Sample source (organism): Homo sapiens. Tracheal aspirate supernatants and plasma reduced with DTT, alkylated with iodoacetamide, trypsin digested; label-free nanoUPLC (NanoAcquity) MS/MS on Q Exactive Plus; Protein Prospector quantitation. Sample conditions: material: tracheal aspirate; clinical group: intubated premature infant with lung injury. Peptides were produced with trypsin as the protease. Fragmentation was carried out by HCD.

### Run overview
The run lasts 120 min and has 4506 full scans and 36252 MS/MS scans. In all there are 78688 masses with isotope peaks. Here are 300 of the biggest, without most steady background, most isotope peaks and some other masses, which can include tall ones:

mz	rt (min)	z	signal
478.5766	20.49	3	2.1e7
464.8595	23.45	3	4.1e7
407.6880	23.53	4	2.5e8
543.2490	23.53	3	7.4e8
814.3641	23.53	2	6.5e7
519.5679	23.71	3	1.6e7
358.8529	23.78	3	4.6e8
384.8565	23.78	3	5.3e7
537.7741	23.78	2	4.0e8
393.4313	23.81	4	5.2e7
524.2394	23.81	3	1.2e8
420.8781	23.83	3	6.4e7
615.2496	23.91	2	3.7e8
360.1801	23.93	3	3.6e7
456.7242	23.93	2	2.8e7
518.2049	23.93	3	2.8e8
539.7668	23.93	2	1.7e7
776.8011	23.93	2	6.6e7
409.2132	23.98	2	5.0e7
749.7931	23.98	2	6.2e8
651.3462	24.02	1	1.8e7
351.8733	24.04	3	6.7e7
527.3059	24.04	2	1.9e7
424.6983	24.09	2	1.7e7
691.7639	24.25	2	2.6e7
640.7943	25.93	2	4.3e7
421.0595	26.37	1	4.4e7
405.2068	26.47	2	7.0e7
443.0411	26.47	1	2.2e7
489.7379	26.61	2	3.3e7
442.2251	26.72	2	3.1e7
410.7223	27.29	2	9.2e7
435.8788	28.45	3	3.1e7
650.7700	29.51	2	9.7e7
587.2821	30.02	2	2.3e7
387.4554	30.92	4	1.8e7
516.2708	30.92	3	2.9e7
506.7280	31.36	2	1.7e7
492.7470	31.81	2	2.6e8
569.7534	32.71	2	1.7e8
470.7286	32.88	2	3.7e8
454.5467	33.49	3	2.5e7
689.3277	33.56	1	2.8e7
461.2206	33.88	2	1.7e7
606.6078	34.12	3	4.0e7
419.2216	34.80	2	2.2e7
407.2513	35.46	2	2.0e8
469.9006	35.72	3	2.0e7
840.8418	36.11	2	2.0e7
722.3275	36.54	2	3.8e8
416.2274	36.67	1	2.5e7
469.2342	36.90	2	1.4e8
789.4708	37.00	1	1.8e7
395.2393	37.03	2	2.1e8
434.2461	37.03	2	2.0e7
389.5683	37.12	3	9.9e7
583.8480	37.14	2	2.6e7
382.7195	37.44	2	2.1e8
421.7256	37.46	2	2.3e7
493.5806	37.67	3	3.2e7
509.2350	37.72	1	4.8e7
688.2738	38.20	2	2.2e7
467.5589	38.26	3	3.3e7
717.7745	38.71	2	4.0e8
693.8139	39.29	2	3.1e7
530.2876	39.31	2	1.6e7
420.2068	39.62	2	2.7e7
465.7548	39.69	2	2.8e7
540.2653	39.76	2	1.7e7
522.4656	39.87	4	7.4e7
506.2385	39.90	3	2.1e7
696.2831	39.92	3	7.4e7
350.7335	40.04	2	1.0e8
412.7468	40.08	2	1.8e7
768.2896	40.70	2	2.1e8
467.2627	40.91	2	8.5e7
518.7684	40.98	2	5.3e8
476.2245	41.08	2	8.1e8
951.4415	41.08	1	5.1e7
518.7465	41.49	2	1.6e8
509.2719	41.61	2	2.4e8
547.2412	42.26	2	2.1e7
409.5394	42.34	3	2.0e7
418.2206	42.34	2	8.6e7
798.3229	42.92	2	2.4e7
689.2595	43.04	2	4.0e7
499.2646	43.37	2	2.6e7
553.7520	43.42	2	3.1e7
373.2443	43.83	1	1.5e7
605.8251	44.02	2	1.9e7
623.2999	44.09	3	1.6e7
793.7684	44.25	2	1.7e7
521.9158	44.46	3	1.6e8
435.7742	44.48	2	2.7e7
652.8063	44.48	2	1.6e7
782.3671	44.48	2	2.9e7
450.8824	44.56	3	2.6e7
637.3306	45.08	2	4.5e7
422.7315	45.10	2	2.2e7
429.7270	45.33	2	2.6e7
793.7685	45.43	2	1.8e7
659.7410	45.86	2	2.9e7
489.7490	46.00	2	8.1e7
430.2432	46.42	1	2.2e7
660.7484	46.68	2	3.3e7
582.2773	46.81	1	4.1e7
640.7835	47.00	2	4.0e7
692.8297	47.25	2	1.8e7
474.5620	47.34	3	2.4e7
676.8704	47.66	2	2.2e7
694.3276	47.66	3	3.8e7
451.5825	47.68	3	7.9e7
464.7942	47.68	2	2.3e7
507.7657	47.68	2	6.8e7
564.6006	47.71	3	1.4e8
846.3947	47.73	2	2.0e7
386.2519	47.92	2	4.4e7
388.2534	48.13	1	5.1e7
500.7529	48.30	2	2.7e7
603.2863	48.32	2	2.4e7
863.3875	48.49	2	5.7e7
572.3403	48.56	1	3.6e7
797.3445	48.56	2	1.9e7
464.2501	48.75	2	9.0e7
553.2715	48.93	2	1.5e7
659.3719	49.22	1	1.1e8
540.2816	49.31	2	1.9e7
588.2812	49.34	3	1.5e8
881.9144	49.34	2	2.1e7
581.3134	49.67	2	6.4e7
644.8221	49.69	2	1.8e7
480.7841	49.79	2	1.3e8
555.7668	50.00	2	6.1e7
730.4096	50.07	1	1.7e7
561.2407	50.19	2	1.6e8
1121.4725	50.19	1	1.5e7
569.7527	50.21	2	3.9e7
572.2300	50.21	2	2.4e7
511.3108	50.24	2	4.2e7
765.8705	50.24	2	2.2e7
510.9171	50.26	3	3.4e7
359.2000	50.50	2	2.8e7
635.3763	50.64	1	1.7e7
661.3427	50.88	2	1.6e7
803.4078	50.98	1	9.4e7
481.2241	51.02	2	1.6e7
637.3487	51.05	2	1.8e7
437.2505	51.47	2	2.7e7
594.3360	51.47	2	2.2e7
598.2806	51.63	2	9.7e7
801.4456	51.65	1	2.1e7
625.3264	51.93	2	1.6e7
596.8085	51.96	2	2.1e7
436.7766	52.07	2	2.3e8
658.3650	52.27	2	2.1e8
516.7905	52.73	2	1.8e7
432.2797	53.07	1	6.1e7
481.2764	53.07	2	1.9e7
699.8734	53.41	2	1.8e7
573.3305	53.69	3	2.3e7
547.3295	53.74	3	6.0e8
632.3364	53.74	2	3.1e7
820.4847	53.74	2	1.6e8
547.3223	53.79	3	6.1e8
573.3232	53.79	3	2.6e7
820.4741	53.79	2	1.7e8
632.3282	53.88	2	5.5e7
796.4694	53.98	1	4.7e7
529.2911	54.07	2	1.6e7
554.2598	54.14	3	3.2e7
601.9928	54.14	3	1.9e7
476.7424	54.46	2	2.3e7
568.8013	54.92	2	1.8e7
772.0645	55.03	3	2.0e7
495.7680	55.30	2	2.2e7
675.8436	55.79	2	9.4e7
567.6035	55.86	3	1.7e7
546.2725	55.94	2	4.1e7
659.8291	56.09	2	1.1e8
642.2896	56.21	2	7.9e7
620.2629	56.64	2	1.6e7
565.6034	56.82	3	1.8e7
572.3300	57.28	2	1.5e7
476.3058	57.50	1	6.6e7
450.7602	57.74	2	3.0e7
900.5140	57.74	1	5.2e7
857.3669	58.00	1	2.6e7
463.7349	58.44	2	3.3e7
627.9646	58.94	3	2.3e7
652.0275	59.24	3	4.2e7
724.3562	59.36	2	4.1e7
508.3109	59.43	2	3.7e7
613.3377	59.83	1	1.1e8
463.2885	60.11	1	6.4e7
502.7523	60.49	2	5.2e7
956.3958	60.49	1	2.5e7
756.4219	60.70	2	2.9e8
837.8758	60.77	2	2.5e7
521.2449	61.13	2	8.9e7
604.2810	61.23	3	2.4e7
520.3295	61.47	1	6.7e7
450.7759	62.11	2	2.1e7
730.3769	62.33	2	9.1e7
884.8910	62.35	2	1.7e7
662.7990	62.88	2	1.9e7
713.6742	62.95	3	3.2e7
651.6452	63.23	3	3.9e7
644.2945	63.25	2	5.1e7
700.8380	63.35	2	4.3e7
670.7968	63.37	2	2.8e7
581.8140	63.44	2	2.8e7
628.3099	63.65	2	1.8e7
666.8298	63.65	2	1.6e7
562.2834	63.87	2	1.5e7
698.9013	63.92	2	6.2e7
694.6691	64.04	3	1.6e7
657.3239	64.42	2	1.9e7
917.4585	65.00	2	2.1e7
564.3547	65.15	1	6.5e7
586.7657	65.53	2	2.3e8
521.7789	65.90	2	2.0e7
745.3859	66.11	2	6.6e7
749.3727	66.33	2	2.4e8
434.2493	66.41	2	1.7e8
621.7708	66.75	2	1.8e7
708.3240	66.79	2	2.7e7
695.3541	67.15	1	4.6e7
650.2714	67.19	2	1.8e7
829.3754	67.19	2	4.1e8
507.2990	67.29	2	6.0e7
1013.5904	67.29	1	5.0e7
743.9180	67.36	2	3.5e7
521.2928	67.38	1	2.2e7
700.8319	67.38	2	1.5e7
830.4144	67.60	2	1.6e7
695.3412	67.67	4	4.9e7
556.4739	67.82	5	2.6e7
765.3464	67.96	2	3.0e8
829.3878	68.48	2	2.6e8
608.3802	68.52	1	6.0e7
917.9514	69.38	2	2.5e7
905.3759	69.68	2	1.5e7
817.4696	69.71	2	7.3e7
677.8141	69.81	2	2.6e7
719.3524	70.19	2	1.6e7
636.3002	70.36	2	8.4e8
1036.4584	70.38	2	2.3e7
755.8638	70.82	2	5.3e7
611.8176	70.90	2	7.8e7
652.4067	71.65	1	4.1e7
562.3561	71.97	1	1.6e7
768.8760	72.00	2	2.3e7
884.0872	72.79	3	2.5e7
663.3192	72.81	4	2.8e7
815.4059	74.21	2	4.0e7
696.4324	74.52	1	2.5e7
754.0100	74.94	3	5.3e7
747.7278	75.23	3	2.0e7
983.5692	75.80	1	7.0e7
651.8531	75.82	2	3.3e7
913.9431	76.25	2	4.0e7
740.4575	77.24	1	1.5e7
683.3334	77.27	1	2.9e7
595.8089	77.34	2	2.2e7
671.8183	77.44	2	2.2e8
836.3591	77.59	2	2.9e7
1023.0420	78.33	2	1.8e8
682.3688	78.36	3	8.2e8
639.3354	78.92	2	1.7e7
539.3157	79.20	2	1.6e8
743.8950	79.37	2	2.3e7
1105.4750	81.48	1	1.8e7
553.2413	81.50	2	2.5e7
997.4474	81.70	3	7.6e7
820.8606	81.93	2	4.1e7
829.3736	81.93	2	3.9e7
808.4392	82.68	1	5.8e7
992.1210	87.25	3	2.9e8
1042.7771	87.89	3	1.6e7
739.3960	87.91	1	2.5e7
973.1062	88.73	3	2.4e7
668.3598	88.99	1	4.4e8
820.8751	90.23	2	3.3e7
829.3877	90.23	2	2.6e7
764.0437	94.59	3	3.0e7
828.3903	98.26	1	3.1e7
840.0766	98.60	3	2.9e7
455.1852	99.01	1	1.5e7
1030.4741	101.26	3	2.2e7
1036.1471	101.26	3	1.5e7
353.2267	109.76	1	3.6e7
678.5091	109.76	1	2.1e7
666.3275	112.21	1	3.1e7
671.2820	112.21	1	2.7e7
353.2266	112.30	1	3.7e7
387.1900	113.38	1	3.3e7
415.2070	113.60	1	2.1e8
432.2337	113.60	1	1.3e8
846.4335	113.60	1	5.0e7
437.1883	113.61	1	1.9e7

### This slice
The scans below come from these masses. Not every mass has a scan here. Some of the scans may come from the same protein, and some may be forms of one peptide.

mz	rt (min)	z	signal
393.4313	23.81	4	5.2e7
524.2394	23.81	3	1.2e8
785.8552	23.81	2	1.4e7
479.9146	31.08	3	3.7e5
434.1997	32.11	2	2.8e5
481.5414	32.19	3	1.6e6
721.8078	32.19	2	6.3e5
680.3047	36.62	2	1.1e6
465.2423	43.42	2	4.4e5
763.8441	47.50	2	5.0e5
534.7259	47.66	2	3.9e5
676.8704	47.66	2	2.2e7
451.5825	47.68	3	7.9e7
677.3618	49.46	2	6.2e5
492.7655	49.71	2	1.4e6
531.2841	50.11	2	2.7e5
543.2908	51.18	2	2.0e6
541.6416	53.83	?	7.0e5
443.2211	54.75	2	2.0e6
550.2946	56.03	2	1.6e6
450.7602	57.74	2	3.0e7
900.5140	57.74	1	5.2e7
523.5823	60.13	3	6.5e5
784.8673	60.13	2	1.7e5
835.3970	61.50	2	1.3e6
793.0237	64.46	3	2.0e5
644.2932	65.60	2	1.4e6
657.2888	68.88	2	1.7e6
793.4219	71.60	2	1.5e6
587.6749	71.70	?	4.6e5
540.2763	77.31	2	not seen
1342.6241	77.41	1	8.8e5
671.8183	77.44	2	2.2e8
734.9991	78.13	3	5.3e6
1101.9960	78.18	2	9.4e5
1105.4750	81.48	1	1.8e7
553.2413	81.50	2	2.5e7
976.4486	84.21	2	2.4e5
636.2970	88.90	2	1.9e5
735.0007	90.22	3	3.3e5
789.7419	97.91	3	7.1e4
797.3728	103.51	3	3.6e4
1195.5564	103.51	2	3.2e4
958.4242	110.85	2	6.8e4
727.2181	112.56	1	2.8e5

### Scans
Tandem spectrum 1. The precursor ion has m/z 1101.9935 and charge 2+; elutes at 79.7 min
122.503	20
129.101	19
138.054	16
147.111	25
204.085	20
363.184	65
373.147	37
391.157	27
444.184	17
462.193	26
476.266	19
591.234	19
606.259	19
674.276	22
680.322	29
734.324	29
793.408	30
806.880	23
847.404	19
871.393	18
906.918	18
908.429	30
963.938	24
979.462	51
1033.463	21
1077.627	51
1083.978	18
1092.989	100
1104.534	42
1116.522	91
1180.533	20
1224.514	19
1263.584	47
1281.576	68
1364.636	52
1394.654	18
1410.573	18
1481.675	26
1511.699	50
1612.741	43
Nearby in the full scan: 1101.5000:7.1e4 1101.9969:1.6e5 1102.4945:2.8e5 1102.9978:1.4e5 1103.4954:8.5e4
Call: EFNAETFTFHADICTLSEK (almost certain)
Protein: Albumin (ALB, P02768)
Peaks accounted for: 1092.989 is parent-H2O++, 1116.522 is y10, 363.184 is y3, 1364.636 is y12, 979.462 is y9, 1511.699 is y13, 1263.584 is y11, 1612.741 is y14, 373.147 is b3-H2O, 908.429 is y8, 793.408 is y7, 680.322 is y6, 391.157 is b3, 462.193 is b4, 147.111 is y1, 963.938 is y17++, 806.880 is y14++, 674.276 is b6-H2O, 591.234 is b5, 129.101 is y1-H2O, 1224.514 is b10, 476.266 is y4, 1410.573 is b12, 906.918 is y16++, 871.393 is y15++, 444.184 is b4-H2O

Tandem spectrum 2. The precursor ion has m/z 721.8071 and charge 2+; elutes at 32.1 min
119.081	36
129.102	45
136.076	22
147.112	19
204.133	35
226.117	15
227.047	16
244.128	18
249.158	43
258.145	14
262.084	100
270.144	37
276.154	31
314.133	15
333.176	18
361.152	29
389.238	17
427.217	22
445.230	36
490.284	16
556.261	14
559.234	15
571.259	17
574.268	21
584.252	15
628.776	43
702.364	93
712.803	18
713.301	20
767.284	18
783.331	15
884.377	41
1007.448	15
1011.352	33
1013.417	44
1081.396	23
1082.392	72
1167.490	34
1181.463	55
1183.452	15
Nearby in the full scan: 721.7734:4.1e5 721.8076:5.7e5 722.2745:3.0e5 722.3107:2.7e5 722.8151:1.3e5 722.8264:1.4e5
Call: ADDKETCFAEEGK (almost certain)
Protein: Albumin (ALB, P02768)
Peaks accounted for: 129.102 is y1-H2O, 1013.417 is y9, 628.776 is y11++, 884.377 is y8, 204.133 is y2, 713.301 is parent-NH3++, 147.112 is y1, 712.803 is parent-H2O++, 333.176 is y3, 571.259 is y10++, 783.331 is y7, 559.234 is b5

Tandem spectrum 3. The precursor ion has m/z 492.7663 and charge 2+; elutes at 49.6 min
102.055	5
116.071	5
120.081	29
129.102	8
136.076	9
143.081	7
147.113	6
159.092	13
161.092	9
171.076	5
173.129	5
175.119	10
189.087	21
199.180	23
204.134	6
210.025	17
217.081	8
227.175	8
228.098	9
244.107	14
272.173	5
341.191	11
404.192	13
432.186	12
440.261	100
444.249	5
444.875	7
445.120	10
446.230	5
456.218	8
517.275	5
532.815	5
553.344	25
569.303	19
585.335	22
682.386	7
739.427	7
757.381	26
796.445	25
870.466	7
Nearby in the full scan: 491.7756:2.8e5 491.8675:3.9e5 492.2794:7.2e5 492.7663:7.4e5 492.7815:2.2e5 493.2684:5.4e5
Call: STGWIPAPR (almost certain)
Protein: Complement factor H (CFH, P08603)
Peaks accounted for: 440.261 is y4, 796.445 is y7, 553.344 is y5, 189.087 is b2, 244.107 is int. GW, 404.192 is a4, 159.092 is W immonium, 432.186 is b4, 175.119 is y1, 228.098 is b3-H2O, 161.092 is a2, 739.427 is y6, 171.076 is b2-H2O, 272.173 is y2

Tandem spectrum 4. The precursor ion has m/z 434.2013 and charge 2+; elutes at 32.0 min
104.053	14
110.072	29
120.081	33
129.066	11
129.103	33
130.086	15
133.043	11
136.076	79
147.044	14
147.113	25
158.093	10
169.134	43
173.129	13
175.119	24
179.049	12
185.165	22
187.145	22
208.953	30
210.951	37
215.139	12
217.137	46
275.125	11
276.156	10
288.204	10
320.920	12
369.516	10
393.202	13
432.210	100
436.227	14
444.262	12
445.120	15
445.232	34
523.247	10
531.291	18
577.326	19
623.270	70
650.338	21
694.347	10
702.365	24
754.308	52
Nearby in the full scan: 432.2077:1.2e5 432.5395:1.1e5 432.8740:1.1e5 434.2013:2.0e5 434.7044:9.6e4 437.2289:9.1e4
Call: LMDETMK (about even); else IMEAM(ox)EK (less likely)
Another sequence also explains some of the peaks.
Protein: Apolipoprotein E (APOE, P02649), if the peptide is right
Peaks accounted for, assuming the first: 623.270 is y5, 754.308 is y6, 217.137 is a2, 129.103 is y1-H2O, 147.113 is y1, 130.086 is y1-NH3, 104.053 is M immonium

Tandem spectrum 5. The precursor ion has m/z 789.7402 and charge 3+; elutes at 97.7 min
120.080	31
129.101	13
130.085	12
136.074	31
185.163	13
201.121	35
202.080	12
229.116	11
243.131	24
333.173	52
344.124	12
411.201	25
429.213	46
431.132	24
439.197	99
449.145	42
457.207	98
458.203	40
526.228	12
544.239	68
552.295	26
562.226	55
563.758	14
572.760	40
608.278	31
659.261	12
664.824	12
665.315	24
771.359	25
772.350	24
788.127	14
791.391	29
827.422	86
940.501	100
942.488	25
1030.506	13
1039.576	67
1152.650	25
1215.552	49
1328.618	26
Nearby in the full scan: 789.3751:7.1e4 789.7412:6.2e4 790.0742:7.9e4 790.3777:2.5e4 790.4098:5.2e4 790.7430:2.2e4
Call: VNHLYSDLSDALVIFQLYEK (highly likely)
Protein: Plastin-2 (LCP1, P13796)
Peaks accounted for: 940.501 is y7, 827.422 is y6, 1039.576 is y8, 1215.552 is b11, 572.760 is b10++, 201.121 is int. LS, 608.278 is b11++, 136.074 is Y immonium, 120.080 is F immonium, 1328.618 is b12, 552.295 is y4, 1152.650 is y9, 563.758 is b10-H2O++, 129.101 is y1-H2O, 130.085 is y1-NH3, 664.824 is b12++, 229.116 is int. DL

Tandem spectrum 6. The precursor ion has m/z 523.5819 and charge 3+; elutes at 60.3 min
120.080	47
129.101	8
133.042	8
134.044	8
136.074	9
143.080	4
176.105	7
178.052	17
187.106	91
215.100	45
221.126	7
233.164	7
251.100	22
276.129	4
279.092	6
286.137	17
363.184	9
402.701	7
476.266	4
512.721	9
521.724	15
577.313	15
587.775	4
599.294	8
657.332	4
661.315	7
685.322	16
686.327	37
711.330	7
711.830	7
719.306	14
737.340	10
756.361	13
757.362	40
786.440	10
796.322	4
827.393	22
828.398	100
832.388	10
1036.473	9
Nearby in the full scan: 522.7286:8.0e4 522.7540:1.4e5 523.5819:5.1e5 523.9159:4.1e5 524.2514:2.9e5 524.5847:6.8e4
Call: FTFHADIC(cam)TLSEK (almost certain)
Protein: Albumin (ALB, P02768)
Peaks accounted for: 120.080 is F immonium, 577.313 is y5, 719.306 is b6, 737.340 is y6, 832.388 is b7, 363.184 is y3, 129.101 is y1-H2O, 133.042 is C(cam) immonium, 221.126 is a2, 711.830 is y12++ M+1, 711.330 is y12++, 476.266 is y4

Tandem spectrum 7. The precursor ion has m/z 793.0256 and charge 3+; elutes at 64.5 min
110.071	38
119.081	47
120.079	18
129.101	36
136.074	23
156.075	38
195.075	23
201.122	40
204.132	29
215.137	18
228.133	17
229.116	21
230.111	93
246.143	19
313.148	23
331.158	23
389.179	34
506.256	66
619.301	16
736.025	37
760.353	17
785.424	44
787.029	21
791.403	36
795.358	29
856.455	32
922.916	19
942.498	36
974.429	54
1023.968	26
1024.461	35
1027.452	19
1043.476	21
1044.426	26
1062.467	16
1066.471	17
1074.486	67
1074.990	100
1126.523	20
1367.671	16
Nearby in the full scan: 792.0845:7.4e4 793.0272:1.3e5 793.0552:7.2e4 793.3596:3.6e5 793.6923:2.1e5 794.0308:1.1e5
Call: TQTVCNFTDGALVQHQEWDGK (highly likely)
Protein: Fatty acid-binding protein 5 (FABP5, Q01469) (or a close relative)
Peaks accounted for: 1074.990 is y19++ M+1, 230.111 is b2, 1074.486 is y19++, 974.429 is y17++, 110.071 is H immonium, 129.101 is y1-H2O, 1024.461 is y18++ M+1, 204.132 is y2, 1023.968 is y18++, 313.148 is b3-H2O, 331.158 is b3, 787.029 is parent-H2O+++, 1126.523 is y9, 1027.452 is y8, 922.916 is y16++, 120.079 is F immonium, 1367.671 is y12

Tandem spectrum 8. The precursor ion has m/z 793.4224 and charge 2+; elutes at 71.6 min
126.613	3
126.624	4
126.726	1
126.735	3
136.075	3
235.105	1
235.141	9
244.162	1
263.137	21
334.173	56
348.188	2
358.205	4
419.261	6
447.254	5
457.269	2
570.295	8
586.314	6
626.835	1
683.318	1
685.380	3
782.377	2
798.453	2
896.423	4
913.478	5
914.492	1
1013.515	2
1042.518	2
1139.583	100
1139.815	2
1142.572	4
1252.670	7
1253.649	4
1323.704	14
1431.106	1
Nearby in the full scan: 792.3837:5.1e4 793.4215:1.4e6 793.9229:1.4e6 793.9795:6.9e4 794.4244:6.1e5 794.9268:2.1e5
Call: VYALPEDLVEVNPK (almost certain)
Protein: Plastin-2 (LCP1, P13796)
Peaks accounted for: 1139.583 is y10, 334.173 is b3, 263.137 is b2, 1323.704 is y12, 235.141 is a2, 570.295 is y10++, 1252.670 is y11, 419.261 is a4, 586.314 is y5, 447.254 is b4, 358.205 is y3, 685.380 is y6, 136.075 is Y immonium, 348.188 is int. YAL, 457.269 is y4, 626.835 is y11++, 683.318 is int. PEDLVE, 235.105 is int. YA, 244.162 is y2

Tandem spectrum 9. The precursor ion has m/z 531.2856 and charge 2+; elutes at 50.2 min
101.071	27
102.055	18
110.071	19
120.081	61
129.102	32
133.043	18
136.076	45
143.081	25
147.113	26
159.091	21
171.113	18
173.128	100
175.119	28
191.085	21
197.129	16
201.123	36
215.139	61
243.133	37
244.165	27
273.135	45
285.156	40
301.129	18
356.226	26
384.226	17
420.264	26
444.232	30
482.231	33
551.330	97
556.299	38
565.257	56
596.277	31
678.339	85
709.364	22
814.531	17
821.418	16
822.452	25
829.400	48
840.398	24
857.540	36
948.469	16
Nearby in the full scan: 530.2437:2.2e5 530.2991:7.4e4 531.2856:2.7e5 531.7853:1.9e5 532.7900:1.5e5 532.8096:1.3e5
Call: LGNVIMVC(cam)R (almost certain)
Protein: Complement factor H (CFH, P08603)
Peaks accounted for: 678.339 is y5, 565.257 is y4, 285.156 is b3, 175.119 is y1, 356.226 is a4, 171.113 is b2, 133.043 is C(cam) immonium, 384.226 is b4, 948.469 is y8

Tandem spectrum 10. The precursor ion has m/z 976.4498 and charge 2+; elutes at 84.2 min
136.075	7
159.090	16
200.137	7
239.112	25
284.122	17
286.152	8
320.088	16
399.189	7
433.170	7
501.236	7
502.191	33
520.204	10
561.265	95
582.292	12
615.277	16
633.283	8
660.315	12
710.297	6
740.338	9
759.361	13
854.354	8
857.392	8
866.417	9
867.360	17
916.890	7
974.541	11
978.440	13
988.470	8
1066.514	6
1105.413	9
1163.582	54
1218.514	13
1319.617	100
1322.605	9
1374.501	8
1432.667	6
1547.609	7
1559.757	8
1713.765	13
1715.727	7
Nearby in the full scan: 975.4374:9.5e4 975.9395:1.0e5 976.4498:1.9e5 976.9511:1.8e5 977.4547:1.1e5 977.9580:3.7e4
Call: TDCLSLPSFENAIPMGEK (highly likely)
Protein: Complement factor H (CFH, P08603)
Peaks accounted for: 1319.617 is y12, 561.265 is y5, 502.191 is b5-H2O, 320.088 is b3, 615.277 is b6-H2O, 660.315 is y12++, 520.204 is b5, 633.283 is b6, 988.470 is y9, 433.170 is b4

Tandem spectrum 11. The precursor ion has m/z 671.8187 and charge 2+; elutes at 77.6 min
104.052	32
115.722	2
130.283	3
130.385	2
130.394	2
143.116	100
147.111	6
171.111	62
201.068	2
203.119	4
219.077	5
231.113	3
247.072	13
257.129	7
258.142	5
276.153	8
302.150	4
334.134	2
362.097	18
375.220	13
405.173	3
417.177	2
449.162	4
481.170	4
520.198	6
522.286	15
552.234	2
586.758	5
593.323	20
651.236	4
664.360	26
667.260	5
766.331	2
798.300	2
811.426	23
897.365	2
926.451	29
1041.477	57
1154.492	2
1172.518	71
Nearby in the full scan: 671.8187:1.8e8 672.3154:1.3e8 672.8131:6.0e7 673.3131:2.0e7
Call: AVMDDFAAFVEK (almost certain)
Protein: Albumin (ALB, P02768)
Peaks accounted for: 143.116 is a2, 1172.518 is y10, 171.111 is b2, 1041.477 is y9, 104.052 is M immonium, 926.451 is y8, 664.360 is y6, 811.426 is y7, 593.323 is y5, 362.097 is int. MDD, 522.286 is y4, 247.072 is int. MD, 375.220 is y3, 276.153 is y2, 147.111 is y1, 258.142 is y2-H2O, 586.758 is y10++, 219.077 is int. MD-CO, 302.150 is b3, 449.162 is int. DDFA, 203.119 is int. VM-CO, 231.113 is int. VM, 405.173 is int. DFAA, 334.134 is int. DFA, 417.177 is b4

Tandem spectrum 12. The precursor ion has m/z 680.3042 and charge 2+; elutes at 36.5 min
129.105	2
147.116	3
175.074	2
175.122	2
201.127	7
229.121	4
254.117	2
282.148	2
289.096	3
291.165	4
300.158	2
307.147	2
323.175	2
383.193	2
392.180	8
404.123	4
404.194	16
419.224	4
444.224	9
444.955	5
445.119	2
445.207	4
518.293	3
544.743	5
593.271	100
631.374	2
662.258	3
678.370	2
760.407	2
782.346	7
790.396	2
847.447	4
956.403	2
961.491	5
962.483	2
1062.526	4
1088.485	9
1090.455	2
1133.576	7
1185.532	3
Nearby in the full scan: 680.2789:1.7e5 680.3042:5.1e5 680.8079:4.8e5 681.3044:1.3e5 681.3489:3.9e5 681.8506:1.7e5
Call: SSPPQC(cam)EGLPC(cam)K (more likely than not)
Protein: Complement factor H (CFH, P08603), if the peptide is right
Peaks accounted for: 593.271 is y10++, 404.194 is y3, 1088.485 is y9, 544.743 is y9++, 1185.532 is y10, 289.096 is int. QC(cam), 254.117 is b3-H2O, 956.403 is b9, 175.074 is b2, 307.147 is y2

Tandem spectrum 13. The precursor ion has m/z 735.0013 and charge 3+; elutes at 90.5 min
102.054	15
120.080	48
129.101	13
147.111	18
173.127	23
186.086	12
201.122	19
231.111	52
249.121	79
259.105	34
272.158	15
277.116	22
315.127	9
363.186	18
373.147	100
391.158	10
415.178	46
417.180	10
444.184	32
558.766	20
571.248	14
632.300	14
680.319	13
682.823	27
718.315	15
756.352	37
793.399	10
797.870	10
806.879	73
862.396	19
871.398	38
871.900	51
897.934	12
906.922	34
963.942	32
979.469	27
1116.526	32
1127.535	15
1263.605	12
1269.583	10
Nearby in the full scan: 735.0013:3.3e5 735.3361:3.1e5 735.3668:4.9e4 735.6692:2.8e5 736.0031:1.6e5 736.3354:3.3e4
The same neutral mass as scan 1, in a different charge state, but 11 min later. Recurring here: that scan's y7, y9, y10, y11, y14++, y15++, y16++ and y17++.
Call: EFNAETFTFHADICTLSEK (almost certain)
Protein: Albumin (ALB, P02768)
Peaks accounted for: 373.147 is b3-H2O, 249.121 is a2, 806.879 is y14++, 871.900 is y15++ M+1, 120.080 is F immonium, 871.398 is y15++, 756.352 is y13++, 906.922 is y16++, 259.105 is b2-H2O, 963.942 is y17++, 1116.526 is y10, 444.184 is b4-H2O, 682.823 is y12++, 979.469 is y9, 173.127 is int. LS-CO, 277.116 is b2, 558.766 is y10++, 201.122 is int. LS, 862.396 is y15-H2O++, 363.186 is y3, 147.111 is y1, 102.054 is a1, 632.300 is y11++, 680.319 is y6, 129.101 is y1-H2O, 1263.605 is y11, 186.086 is int. NA, 391.158 is b3, 797.870 is y14-H2O++, 793.399 is y7, 315.127 is int. NAE

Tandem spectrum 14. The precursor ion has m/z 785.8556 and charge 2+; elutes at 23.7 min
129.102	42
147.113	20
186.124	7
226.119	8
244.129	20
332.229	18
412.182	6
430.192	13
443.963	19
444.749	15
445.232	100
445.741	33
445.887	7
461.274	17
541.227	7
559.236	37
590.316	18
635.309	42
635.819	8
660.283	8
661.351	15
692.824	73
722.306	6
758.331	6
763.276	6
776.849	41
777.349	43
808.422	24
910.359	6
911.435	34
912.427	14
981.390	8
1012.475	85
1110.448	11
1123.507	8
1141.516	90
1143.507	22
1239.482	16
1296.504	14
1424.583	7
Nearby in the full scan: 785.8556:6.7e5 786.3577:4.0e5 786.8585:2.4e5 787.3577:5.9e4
Compared with scan 2, this peptide measures about 128.10 Da heavier. Recurring here: that scan's b5 and y1. Moved by the same mass: that scan's y2 to 332.229 (y3 here), y3 to 461.274 (y4 here), y7 to 911.435 (y8 here), y8 to 1012.475 (y9 here), y9 to 1141.516 (y10 here).
Call: ADDKETCFAEEGKK (almost certain)
Protein: Albumin (ALB, P02768)
Peaks accounted for: 1141.516 is y10, 1012.475 is y9, 692.824 is y12++, 777.349 is parent-NH3++, 635.309 is y11++, 129.102 is y1-H2O, 776.849 is parent-H2O++, 559.236 is b5, 911.435 is y8, 808.422 is y7, 147.113 is y1, 244.129 is int. DK, 590.316 is y5, 332.229 is y3, 461.274 is y4, 1239.482 is b11, 661.351 is y6, 1296.504 is b12, 430.192 is b4, 1110.448 is b10, 660.283 is b6, 1123.507 is y10-H2O, 981.390 is b9, 1424.583 is b13, 186.124 is int. GK, 541.227 is b5-H2O, 910.359 is b8, 412.182 is b4-H2O

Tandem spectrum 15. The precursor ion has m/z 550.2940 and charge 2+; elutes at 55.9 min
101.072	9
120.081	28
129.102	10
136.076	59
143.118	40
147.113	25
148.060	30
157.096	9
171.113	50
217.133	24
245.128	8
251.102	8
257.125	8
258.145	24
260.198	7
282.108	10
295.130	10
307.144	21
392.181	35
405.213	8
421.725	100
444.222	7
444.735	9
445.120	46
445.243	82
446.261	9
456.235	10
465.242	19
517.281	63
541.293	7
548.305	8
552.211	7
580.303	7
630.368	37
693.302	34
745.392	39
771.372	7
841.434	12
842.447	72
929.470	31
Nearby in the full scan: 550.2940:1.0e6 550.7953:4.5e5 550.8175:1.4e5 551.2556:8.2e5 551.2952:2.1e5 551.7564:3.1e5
Call: GLSPDLPIC(cam)K (almost certain)
Protein: Complement factor H (CFH, P08603)
Peaks accounted for: 421.725 is y7++, 842.447 is y7, 517.281 is y4, 171.113 is b2, 143.118 is a2, 745.392 is y6, 630.368 is y5, 929.470 is y8, 147.113 is y1, 258.145 is b3, 307.144 is y2, 465.242 is y8++, 129.102 is y1-H2O, 456.235 is y8-H2O++, 541.293 is parent-H2O++

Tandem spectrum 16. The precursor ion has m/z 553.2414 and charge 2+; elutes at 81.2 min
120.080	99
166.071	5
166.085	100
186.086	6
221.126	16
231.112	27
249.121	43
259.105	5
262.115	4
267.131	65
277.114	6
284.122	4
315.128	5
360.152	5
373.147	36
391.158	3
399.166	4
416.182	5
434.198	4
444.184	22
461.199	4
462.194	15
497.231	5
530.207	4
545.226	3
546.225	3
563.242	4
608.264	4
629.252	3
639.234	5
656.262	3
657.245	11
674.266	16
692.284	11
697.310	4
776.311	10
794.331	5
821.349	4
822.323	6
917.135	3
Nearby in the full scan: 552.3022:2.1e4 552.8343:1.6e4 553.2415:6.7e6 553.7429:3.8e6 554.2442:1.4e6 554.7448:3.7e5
Relative to scan 1, the neutral mass is about 1097.50 Da lighter. Shared peaks include scan 1's b3 and b4. Moved by the same mass: that scan's y11 to 166.085 (y1 here), y12 to 267.131 (y2 here).
Call: EFNAETFTF (almost certain)
Protein: Albumin (ALB, P02768)
Peaks accounted for: 166.085 is y1, 120.080 is F immonium, 267.131 is y2, 249.121 is a2, 373.147 is b3-H2O, 444.184 is b4-H2O, 674.266 is b6-H2O, 462.194 is b4, 692.284 is b6, 186.086 is int. NA, 822.323 is b7-NH3, 277.114 is b2, 497.231 is y4-H2O, 259.105 is b2-H2O, 315.128 is int. NAE, 434.198 is a4, 697.310 is y6-H2O, 262.115 is int. FN, 391.158 is b3

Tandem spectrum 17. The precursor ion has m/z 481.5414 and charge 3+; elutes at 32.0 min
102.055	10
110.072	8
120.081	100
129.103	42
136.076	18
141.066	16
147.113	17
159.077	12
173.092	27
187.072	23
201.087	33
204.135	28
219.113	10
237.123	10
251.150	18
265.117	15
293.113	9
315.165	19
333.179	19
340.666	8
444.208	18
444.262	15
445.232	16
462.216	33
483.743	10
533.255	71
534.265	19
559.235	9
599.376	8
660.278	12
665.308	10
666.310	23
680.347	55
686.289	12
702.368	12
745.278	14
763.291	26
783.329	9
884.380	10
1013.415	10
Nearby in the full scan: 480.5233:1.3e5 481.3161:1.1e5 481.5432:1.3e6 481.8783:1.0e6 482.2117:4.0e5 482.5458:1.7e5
Same neutral mass as scan 2, in a different charge state and at about the same time. Shared peaks include that scan's b5, y1, y2, y3, y7, y8 and y9.
Call: ADDKETCFAEEGK (almost certain)
Protein: Albumin (ALB, P02768)
Peaks accounted for: 120.081 is F immonium, 533.255 is y5, 129.103 is y1-H2O, 462.216 is y4, 201.087 is int. AE, 204.135 is y2, 173.092 is int. AE-CO, 763.291 is b7, 187.072 is b2, 333.179 is y3, 315.165 is y3-H2O, 444.208 is y4-H2O, 147.113 is y1, 745.278 is b7-H2O, 686.289 is y12++, 660.278 is b6, 159.077 is a2, 884.380 is y8, 102.055 is E immonium, 219.113 is int. FA, 1013.415 is y9, 559.235 is b5, 783.329 is y7, 340.666 is y6++

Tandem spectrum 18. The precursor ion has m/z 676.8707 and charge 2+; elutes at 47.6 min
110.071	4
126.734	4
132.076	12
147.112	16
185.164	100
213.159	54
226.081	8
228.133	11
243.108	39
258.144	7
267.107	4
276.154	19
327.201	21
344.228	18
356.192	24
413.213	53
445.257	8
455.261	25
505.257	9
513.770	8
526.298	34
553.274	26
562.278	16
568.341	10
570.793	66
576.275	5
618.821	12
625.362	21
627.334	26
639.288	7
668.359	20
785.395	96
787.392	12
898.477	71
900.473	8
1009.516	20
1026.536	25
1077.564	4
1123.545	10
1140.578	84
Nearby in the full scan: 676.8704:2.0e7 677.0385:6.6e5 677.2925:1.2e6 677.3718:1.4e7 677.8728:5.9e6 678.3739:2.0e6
Call: VLNQLC(cam)VLHEK (almost certain)
Protein: Albumin (ALB, P02768)
Peaks accounted for: 185.164 is a2, 785.395 is y6, 1140.578 is y9, 898.477 is y7, 570.793 is y9++, 213.159 is b2, 413.213 is y3, 243.108 is int. NQ, 526.298 is y4, 627.334 is y10++, 1026.536 is y8, 455.261 is b4, 356.192 is int. LNQ, 327.201 is b3, 625.362 is y5, 668.359 is parent-NH3++, 1009.516 is y8-NH3, 276.154 is y2, 562.278 is y9-NH3++, 147.112 is y1, 618.821 is y10-NH3++, 228.133 is int. LN, 1123.545 is y9-NH3, 568.341 is b5, 505.257 is y8-NH3++, 513.770 is y8++, 258.144 is y2-H2O, 110.071 is H immonium, 267.107 is int. HE

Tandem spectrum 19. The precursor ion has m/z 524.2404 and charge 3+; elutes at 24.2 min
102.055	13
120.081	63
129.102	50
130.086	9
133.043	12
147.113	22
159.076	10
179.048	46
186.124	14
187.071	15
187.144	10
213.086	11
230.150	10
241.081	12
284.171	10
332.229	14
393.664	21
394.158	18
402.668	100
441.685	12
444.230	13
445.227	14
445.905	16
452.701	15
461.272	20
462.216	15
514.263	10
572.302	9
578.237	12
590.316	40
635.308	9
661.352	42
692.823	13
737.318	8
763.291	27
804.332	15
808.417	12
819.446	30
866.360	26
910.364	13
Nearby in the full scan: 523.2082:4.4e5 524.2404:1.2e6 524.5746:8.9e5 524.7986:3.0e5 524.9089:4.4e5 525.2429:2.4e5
The same neutral mass as scan 14, in a different charge state. Recurring here: scan 14's y1, y3, y4, y5, y6, y7, y11++ and y12++.
Call: ADDKETCFAEEGKK (almost certain)
Protein: Albumin (ALB, P02768)
Peaks accounted for: 120.081 is F immonium, 129.102 is y1-H2O, 661.352 is y6, 590.316 is y5, 763.291 is b7, 147.113 is y1, 461.272 is y4, 187.071 is b2, 462.216 is y12+++, 332.229 is y3, 692.823 is y12++, 102.055 is E immonium, 910.364 is b8, 808.417 is y7, 159.076 is a2, 130.086 is y1-NH3, 635.308 is y11++, 572.302 is y5-H2O

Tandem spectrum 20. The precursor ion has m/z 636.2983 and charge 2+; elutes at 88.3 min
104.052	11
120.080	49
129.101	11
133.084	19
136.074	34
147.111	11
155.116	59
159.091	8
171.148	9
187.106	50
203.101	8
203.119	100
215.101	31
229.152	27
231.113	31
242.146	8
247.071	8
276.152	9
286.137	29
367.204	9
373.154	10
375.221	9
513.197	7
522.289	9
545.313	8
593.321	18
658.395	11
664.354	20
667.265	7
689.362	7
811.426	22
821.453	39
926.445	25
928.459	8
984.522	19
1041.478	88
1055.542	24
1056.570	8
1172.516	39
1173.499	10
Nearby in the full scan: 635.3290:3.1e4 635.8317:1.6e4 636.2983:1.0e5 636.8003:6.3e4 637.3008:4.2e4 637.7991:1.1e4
Relative to scan 11, this peptide measures about 71.04 Da lighter. Shared peaks include scan 11's y3, y4, y5, y6, y7, y8, y9 and y10. Shifted by that mass: that scan's b3 to 231.113 (b2 here).
Call: VMDDFAAFVEK (almost certain)
Protein: Albumin (ALB, P02768)
Peaks accounted for: 203.119 is a2, 1041.478 is y9, 120.080 is F immonium, 1172.516 is y10, 231.113 is b2, 926.445 is y8, 811.426 is y7, 664.354 is y6, 593.321 is y5, 129.101 is y1-H2O, 147.111 is y1, 104.052 is M immonium, 276.152 is y2, 375.221 is y3, 522.289 is y4, 247.071 is int. MD

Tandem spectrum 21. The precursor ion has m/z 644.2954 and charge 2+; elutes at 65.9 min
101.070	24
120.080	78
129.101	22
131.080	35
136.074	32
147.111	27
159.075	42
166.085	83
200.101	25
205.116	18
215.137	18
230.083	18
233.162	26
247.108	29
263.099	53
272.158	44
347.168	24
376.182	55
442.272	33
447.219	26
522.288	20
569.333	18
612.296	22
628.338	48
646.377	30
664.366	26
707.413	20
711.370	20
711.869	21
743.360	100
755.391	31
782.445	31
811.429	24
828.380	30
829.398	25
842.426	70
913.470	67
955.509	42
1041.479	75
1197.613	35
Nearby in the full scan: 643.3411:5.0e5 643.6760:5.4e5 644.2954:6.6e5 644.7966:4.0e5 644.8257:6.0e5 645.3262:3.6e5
Compared with scan 20, the neutral mass is about 15.99 Da heavier. Recurring here: that scan's y1, y4, y6, y7 and y9. Moved by the same mass: scan 20's b2 to 247.108.
Call: VM(ox)DDFAAFVEK (almost certain)
Protein: Albumin (ALB, P02768)
Peaks accounted for: 120.080 is F immonium, 1041.479 is y9, 247.108 is b2, 147.111 is y1, 664.366 is y6, 811.429 is y7, 612.296 is parent-CH4SO++, 129.101 is y1-H2O, 522.288 is y4

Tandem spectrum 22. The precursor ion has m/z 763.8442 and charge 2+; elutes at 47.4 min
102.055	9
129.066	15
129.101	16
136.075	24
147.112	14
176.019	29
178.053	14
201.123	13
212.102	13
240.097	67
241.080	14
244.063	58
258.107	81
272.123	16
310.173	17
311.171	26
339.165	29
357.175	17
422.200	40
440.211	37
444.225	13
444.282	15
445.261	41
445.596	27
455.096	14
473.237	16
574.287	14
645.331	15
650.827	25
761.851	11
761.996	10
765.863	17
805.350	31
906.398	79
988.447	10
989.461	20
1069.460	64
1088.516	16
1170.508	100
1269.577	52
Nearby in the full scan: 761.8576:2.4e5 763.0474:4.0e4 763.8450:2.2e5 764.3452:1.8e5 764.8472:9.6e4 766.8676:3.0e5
Call: EQVTYTC(cam)ATYYK (almost certain)
Protein: Complement factor H (CFH, P08603)
Peaks accounted for: 1170.508 is y9, 258.107 is b2, 906.398 is y7, 240.097 is b2-H2O, 1069.460 is y8, 1269.577 is y10, 440.211 is b4-H2O, 805.350 is y6, 339.165 is b3-H2O, 136.075 is Y immonium, 310.173 is y2, 357.175 is b3, 129.101 is y1-H2O, 473.237 is y3, 574.287 is y4, 147.112 is y1, 241.080 is b2-NH3, 201.123 is int. VT, 102.055 is a1

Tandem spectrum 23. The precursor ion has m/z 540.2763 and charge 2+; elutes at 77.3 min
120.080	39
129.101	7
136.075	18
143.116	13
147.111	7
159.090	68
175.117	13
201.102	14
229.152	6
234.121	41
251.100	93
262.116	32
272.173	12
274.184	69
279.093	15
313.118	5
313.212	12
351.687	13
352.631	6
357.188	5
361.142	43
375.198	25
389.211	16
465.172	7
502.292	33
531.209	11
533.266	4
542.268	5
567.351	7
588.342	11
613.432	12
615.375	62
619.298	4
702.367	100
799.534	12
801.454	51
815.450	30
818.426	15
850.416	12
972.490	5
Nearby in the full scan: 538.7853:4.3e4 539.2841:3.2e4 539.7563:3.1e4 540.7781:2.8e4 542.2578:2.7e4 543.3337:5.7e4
Call: DYWLIDVR (almost certain)
Protein: Aminopeptidase N (ANPEP, P15144)
Peaks accounted for: 251.100 is a2, 274.184 is y2, 159.090 is W immonium, 615.375 is y5, 801.454 is y6, 502.292 is y4, 136.075 is Y immonium, 389.211 is y3, 279.093 is b2, 175.117 is y1, 465.172 is b3

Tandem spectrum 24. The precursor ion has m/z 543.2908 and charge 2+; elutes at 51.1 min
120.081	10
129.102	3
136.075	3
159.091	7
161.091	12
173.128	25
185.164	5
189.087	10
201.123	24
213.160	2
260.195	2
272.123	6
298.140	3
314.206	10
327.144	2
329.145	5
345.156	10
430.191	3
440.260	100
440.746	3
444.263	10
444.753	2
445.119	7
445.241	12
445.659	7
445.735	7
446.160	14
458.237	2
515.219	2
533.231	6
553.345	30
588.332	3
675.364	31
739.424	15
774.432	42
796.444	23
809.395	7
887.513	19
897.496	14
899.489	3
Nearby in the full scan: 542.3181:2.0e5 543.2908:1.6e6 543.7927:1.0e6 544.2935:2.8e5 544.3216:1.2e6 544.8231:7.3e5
Compared with scan 3, this peptide measures about 101.05 Da heavier. The peaks in common include that scan's y4, y5, y6 and y7. Shifted by that mass: scan 3's b4 to 533.231 (b5 here).
Call: TSTGWIPAPR (almost certain)
Protein: Complement factor H (CFH, P08603)
Peaks accounted for: 440.260 is y4, 553.345 is y5, 796.444 is y7, 739.424 is y6, 897.496 is y8, 161.091 is a2, 345.156 is int. TGW, 189.087 is b2, 159.091 is W immonium, 272.123 is b3-H2O, 533.231 is b5, 329.145 is b4-H2O, 458.237 is int. TGWI, 327.144 is int. TGW-H2O, 515.219 is b5-H2O

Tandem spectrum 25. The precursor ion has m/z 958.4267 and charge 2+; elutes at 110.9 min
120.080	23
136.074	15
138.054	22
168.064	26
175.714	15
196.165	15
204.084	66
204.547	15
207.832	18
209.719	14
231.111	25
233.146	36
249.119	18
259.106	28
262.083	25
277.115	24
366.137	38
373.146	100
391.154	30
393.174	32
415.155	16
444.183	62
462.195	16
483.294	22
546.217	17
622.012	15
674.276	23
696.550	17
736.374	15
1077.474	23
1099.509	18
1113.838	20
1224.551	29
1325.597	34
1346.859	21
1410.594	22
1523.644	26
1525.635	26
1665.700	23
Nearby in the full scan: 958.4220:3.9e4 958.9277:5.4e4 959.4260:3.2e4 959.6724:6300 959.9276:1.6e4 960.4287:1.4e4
Compared with scan 1, the neutral mass is about 287.13 Da lighter. Shared peaks include that scan's b3, b4 and b12. Moved by the same mass: scan 1's y14 to 1325.597 (y11 here).
Call: EFNAETFTFHADIC(cam)TL (almost certain)
Protein: Albumin (ALB, P02768)
Peaks accounted for: 373.146 is b3-H2O, 444.183 is b4-H2O, 233.146 is y2, 1325.597 is y11, 393.174 is y3, 391.154 is b3, 1224.551 is b10, 259.106 is b2-H2O, 1523.644 is b13, 262.083 is int. C(cam)T, 277.115 is b2, 1077.474 is y9, 1665.700 is b14-H2O, 674.276 is b6-H2O, 120.080 is F immonium, 1410.594 is b12, 249.119 is a2, 462.195 is b4

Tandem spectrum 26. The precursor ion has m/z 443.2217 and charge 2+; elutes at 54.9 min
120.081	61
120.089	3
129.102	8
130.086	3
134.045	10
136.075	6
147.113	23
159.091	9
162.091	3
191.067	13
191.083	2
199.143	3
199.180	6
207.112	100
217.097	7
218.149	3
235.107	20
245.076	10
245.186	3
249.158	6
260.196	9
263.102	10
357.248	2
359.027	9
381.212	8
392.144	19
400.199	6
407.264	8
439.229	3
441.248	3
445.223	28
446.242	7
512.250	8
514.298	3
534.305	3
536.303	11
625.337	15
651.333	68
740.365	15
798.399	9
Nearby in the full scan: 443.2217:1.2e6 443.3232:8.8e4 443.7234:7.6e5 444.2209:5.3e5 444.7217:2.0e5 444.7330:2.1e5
Call: SFDEFIK (almost certain)
Protein: Plastin-2 (LCP1, P13796)
Peaks accounted for: 207.112 is a2, 651.333 is y5, 120.081 is F immonium, 147.113 is y1, 235.107 is b2, 392.144 is int. FDE, 536.303 is y4, 263.102 is int. FD, 245.076 is int. DE, 798.399 is y6, 260.196 is y2, 407.264 is y3, 129.102 is y1-H2O, 217.097 is b2-H2O, 130.086 is y1-NH3

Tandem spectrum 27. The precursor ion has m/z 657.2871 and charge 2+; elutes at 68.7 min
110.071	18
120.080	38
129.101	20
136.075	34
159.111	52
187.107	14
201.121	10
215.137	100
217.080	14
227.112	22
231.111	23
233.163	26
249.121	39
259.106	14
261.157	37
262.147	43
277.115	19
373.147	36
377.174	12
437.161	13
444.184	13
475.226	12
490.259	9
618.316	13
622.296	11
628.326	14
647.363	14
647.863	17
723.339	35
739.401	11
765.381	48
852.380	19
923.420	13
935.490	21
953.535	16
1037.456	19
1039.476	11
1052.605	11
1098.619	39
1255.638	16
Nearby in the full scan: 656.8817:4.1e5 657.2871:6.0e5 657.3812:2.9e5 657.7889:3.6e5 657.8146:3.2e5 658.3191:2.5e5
Against scan 1, this peptide measures about 889.41 Da lighter. Moved by the same mass: that scan's y10 to 227.112 (y2 here), y12 to 475.226 (y4 here), y13 to 622.296 (y5 here), y14 to 723.339 (y6 here).
Call: EFNAETFTFHA (almost certain)
Protein: Albumin (ALB, P02768)
Peaks accounted for: 249.121 is a2, 120.080 is F immonium, 373.147 is b3-H2O, 723.339 is y6, 227.112 is y2, 277.115 is b2, 1037.456 is y9, 852.380 is y7, 110.071 is H immonium, 259.106 is b2-H2O, 444.184 is b4-H2O, 923.420 is y8, 475.226 is y4, 622.296 is y5

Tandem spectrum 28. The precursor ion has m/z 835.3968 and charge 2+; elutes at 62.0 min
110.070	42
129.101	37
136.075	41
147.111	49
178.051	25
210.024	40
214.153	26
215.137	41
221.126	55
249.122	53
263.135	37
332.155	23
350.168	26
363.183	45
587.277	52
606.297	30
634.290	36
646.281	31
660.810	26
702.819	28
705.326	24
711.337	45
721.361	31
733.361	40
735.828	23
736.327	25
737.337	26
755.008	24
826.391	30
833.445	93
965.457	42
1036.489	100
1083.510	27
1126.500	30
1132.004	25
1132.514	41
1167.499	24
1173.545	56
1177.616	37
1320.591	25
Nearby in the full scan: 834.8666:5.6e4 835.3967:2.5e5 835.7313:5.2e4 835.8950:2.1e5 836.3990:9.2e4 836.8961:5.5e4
Relative to scan 6, the neutral mass is about 101.06 Da heavier. Shared peaks include scan 6's y3, y6 and y12++.
Call: TFTFHADIC(cam)TLSEK (almost certain)
Protein: Albumin (ALB, P02768)
Peaks accounted for: 1036.489 is y9, 1173.545 is y10, 221.126 is a2, 249.122 is b2, 587.277 is y10++, 147.111 is y1, 711.337 is y12++, 363.183 is y3, 965.457 is y8, 110.070 is H immonium, 215.137 is int. TL, 129.101 is y1-H2O, 634.290 is b5, 606.297 is a5, 826.391 is parent-H2O++, 702.819 is y12-NH3++, 737.337 is y6, 660.810 is y11++, 350.168 is b3, 1320.591 is y11, 705.326 is b6, 332.155 is b3-H2O

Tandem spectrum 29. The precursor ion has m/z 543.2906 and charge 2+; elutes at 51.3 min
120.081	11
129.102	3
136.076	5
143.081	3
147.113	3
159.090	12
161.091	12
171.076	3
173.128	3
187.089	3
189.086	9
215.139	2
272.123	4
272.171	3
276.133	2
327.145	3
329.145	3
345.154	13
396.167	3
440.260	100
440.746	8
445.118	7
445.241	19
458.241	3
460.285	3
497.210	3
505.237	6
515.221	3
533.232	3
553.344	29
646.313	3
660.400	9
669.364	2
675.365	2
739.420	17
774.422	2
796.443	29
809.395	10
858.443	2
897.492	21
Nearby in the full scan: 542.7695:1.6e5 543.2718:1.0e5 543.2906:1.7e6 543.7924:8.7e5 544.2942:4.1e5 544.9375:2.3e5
The same precursor as scan 24 and at about the same time. Shared peaks include that scan's b2, b5, y4, y5, y6, y7 and y8.
Call: TSTGWIPAPR (almost certain)
Protein: Complement factor H (CFH, P08603)
Peaks accounted for: 440.260 is y4, 796.443 is y7, 553.344 is y5, 897.492 is y8, 739.420 is y6, 345.154 is int. TGW, 159.090 is W immonium, 161.091 is a2, 189.086 is b2, 505.237 is a5, 272.123 is b3-H2O, 515.221 is b5-H2O, 272.171 is y2, 329.145 is b4-H2O, 327.145 is int. TGW-H2O, 171.076 is b2-H2O, 458.241 is int. TGWI, 646.313 is b6, 533.232 is b5

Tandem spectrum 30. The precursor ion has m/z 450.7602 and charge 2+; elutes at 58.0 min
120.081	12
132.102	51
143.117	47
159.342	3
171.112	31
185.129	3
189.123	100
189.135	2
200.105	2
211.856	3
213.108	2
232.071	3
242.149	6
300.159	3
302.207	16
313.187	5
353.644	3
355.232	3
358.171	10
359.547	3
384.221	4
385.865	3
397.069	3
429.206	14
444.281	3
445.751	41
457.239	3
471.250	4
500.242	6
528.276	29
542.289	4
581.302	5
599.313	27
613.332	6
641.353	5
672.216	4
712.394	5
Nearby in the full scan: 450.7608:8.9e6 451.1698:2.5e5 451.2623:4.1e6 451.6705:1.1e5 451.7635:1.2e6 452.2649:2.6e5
Call: VAASQAALGL (almost certain)
Protein: Albumin (ALB, P02768)
Peaks accounted for: 189.123 is y2, 132.102 is y1, 143.117 is a2, 171.112 is b2, 528.276 is b6, 599.313 is b7, 302.207 is y3, 358.171 is int. AASQ, 242.149 is b3, 581.302 is b7-H2O, 712.394 is b8, 313.187 is int. AALG, 384.221 is int. QAAL, 355.232 is y4-H2O, 457.239 is b5, 185.129 is int. AL, 444.281 is y5, 200.105 is int. QA

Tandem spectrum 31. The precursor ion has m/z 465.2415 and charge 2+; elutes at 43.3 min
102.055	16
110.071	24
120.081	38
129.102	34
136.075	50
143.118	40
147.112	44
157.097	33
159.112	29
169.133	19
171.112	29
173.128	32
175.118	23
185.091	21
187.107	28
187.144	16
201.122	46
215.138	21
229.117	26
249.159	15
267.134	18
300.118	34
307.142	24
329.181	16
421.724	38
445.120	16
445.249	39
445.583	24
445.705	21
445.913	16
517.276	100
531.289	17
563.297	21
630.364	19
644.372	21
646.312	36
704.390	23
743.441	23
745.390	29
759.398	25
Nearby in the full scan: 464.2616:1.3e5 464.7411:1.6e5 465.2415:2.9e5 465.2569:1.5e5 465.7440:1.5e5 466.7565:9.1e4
Relative to scan 15, this peptide measures about 170.11 Da lighter. Shared peaks include scan 15's y1, y2, y4, y5, y6 and y7++.
Call: SPDLPIC(cam)K (almost certain)
Protein: Complement factor H (CFH, P08603)
Peaks accounted for: 517.276 is y4, 147.112 is y1, 421.724 is y7++, 129.102 is y1-H2O, 300.118 is b3, 157.097 is a2, 745.390 is y6, 307.142 is y2, 185.091 is b2, 630.364 is y5

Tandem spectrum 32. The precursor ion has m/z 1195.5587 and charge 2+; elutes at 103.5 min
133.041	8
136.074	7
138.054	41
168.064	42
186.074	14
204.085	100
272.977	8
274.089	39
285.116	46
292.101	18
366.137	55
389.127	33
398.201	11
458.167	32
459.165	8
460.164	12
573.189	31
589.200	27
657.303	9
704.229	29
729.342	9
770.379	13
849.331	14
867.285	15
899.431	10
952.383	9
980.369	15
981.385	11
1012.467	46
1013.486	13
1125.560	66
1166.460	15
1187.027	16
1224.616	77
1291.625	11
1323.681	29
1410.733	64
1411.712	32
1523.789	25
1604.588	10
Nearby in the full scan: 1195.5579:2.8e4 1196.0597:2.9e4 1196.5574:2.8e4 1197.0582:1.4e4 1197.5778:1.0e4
Call: MPC(cam)AEDYLSVVLNQLC(cam)VLHE (almost certain)
Protein: Albumin (ALB, P02768)
Peaks accounted for: 1224.616 is y10, 1125.560 is y9, 1410.733 is y12, 285.116 is y2, 1012.467 is y8, 389.127 is b3, 458.167 is int. PC(cam)AE, 573.189 is int. PC(cam)AED, 704.229 is b6, 1323.681 is y11, 589.200 is b5, 1523.789 is y13, 1187.027 is parent-NH3++, 867.285 is b7, 1166.460 is b10, 980.369 is b8, 770.379 is y6, 460.164 is b4, 398.201 is y3, 657.303 is y5, 952.383 is a8, 133.041 is C(cam) immonium, 136.074 is Y immonium

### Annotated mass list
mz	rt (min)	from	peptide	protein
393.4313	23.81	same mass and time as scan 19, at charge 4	ADDKETCFAEEGKK	ALB
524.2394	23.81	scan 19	ADDKETCFAEEGKK	ALB
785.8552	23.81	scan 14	ADDKETCFAEEGKK	ALB
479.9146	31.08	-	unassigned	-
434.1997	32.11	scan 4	LMDETMK (uncertain)	APOE, if the peptide is right
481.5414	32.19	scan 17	ADDKETCFAEEGK	ALB
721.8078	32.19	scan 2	ADDKETCFAEEGK	ALB
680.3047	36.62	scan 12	SSPPQC(cam)EGLPC(cam)K (uncertain)	CFH, if the peptide is right
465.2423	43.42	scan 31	SPDLPIC(cam)K	CFH
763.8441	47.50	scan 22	EQVTYTC(cam)ATYYK	CFH
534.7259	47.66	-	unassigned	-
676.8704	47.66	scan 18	VLNQLC(cam)VLHEK	ALB
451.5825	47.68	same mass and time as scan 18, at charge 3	VLNQLC(cam)VLHEK	ALB
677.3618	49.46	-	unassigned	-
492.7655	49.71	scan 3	STGWIPAPR	CFH
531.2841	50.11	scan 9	LGNVIMVC(cam)R	CFH
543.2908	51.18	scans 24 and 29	TSTGWIPAPR	CFH
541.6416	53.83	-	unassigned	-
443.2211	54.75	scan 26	SFDEFIK	LCP1
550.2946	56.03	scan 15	GLSPDLPIC(cam)K	CFH
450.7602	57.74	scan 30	VAASQAALGL	ALB
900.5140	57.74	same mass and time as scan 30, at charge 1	VAASQAALGL	ALB
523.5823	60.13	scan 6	FTFHADIC(cam)TLSEK	ALB
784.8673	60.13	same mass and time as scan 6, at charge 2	FTFHADIC(cam)TLSEK	ALB
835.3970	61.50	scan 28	TFTFHADIC(cam)TLSEK	ALB
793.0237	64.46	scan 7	TQTVCNFTDGALVQHQEWDGK	FABP5 (or a close relative)
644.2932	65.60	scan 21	VM(ox)DDFAAFVEK	ALB
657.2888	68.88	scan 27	EFNAETFTFHA	ALB
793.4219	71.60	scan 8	VYALPEDLVEVNPK	LCP1
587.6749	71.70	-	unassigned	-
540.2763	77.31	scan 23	DYWLIDVR	ANPEP
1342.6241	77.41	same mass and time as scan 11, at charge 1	AVMDDFAAFVEK	ALB
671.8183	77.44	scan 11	AVMDDFAAFVEK	ALB
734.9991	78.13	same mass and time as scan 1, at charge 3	EFNAETFTFHADICTLSEK	ALB
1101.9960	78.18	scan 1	EFNAETFTFHADICTLSEK	ALB
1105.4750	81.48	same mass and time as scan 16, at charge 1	EFNAETFTF	ALB
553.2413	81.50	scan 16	EFNAETFTF	ALB
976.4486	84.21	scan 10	TDCLSLPSFENAIPMGEK	CFH
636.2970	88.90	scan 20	VMDDFAAFVEK	ALB
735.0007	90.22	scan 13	EFNAETFTFHADICTLSEK	ALB
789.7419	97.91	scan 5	VNHLYSDLSDALVIFQLYEK	LCP1
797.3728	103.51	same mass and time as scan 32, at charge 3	MPC(cam)AEDYLSVVLNQLC(cam)VLHE	ALB
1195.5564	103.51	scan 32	MPC(cam)AEDYLSVVLNQLC(cam)VLHE	ALB
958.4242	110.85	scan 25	EFNAETFTFHADIC(cam)TL	ALB
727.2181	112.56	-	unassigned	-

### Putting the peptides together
- Scans 1, 2, 6, 11, 13, 14, 16, 17, 18, 19, 20, 21, 25, 27, 28, 30 and 32: 13 peptides of Albumin (ALB, P02768). These scans cover residues 470-490, 525-543, 570-581, 585-598 and 600-609 of its 609 residues.
- Scans 3, 9, 10, 15, 22, 24, 29 and 31: 7 peptides of Complement factor H (CFH, P08603). These scans cover residues 59-67, 310-319, 615-624, 987-1004 and 1012-1023 of its 1231 residues. Scan 12 may belong here too.
- Scans 5, 8 and 26: 3 peptides of Plastin-2 (LCP1, P13796). These scans cover residues 70-76, 413-432 and 597-610 of its 627 residues.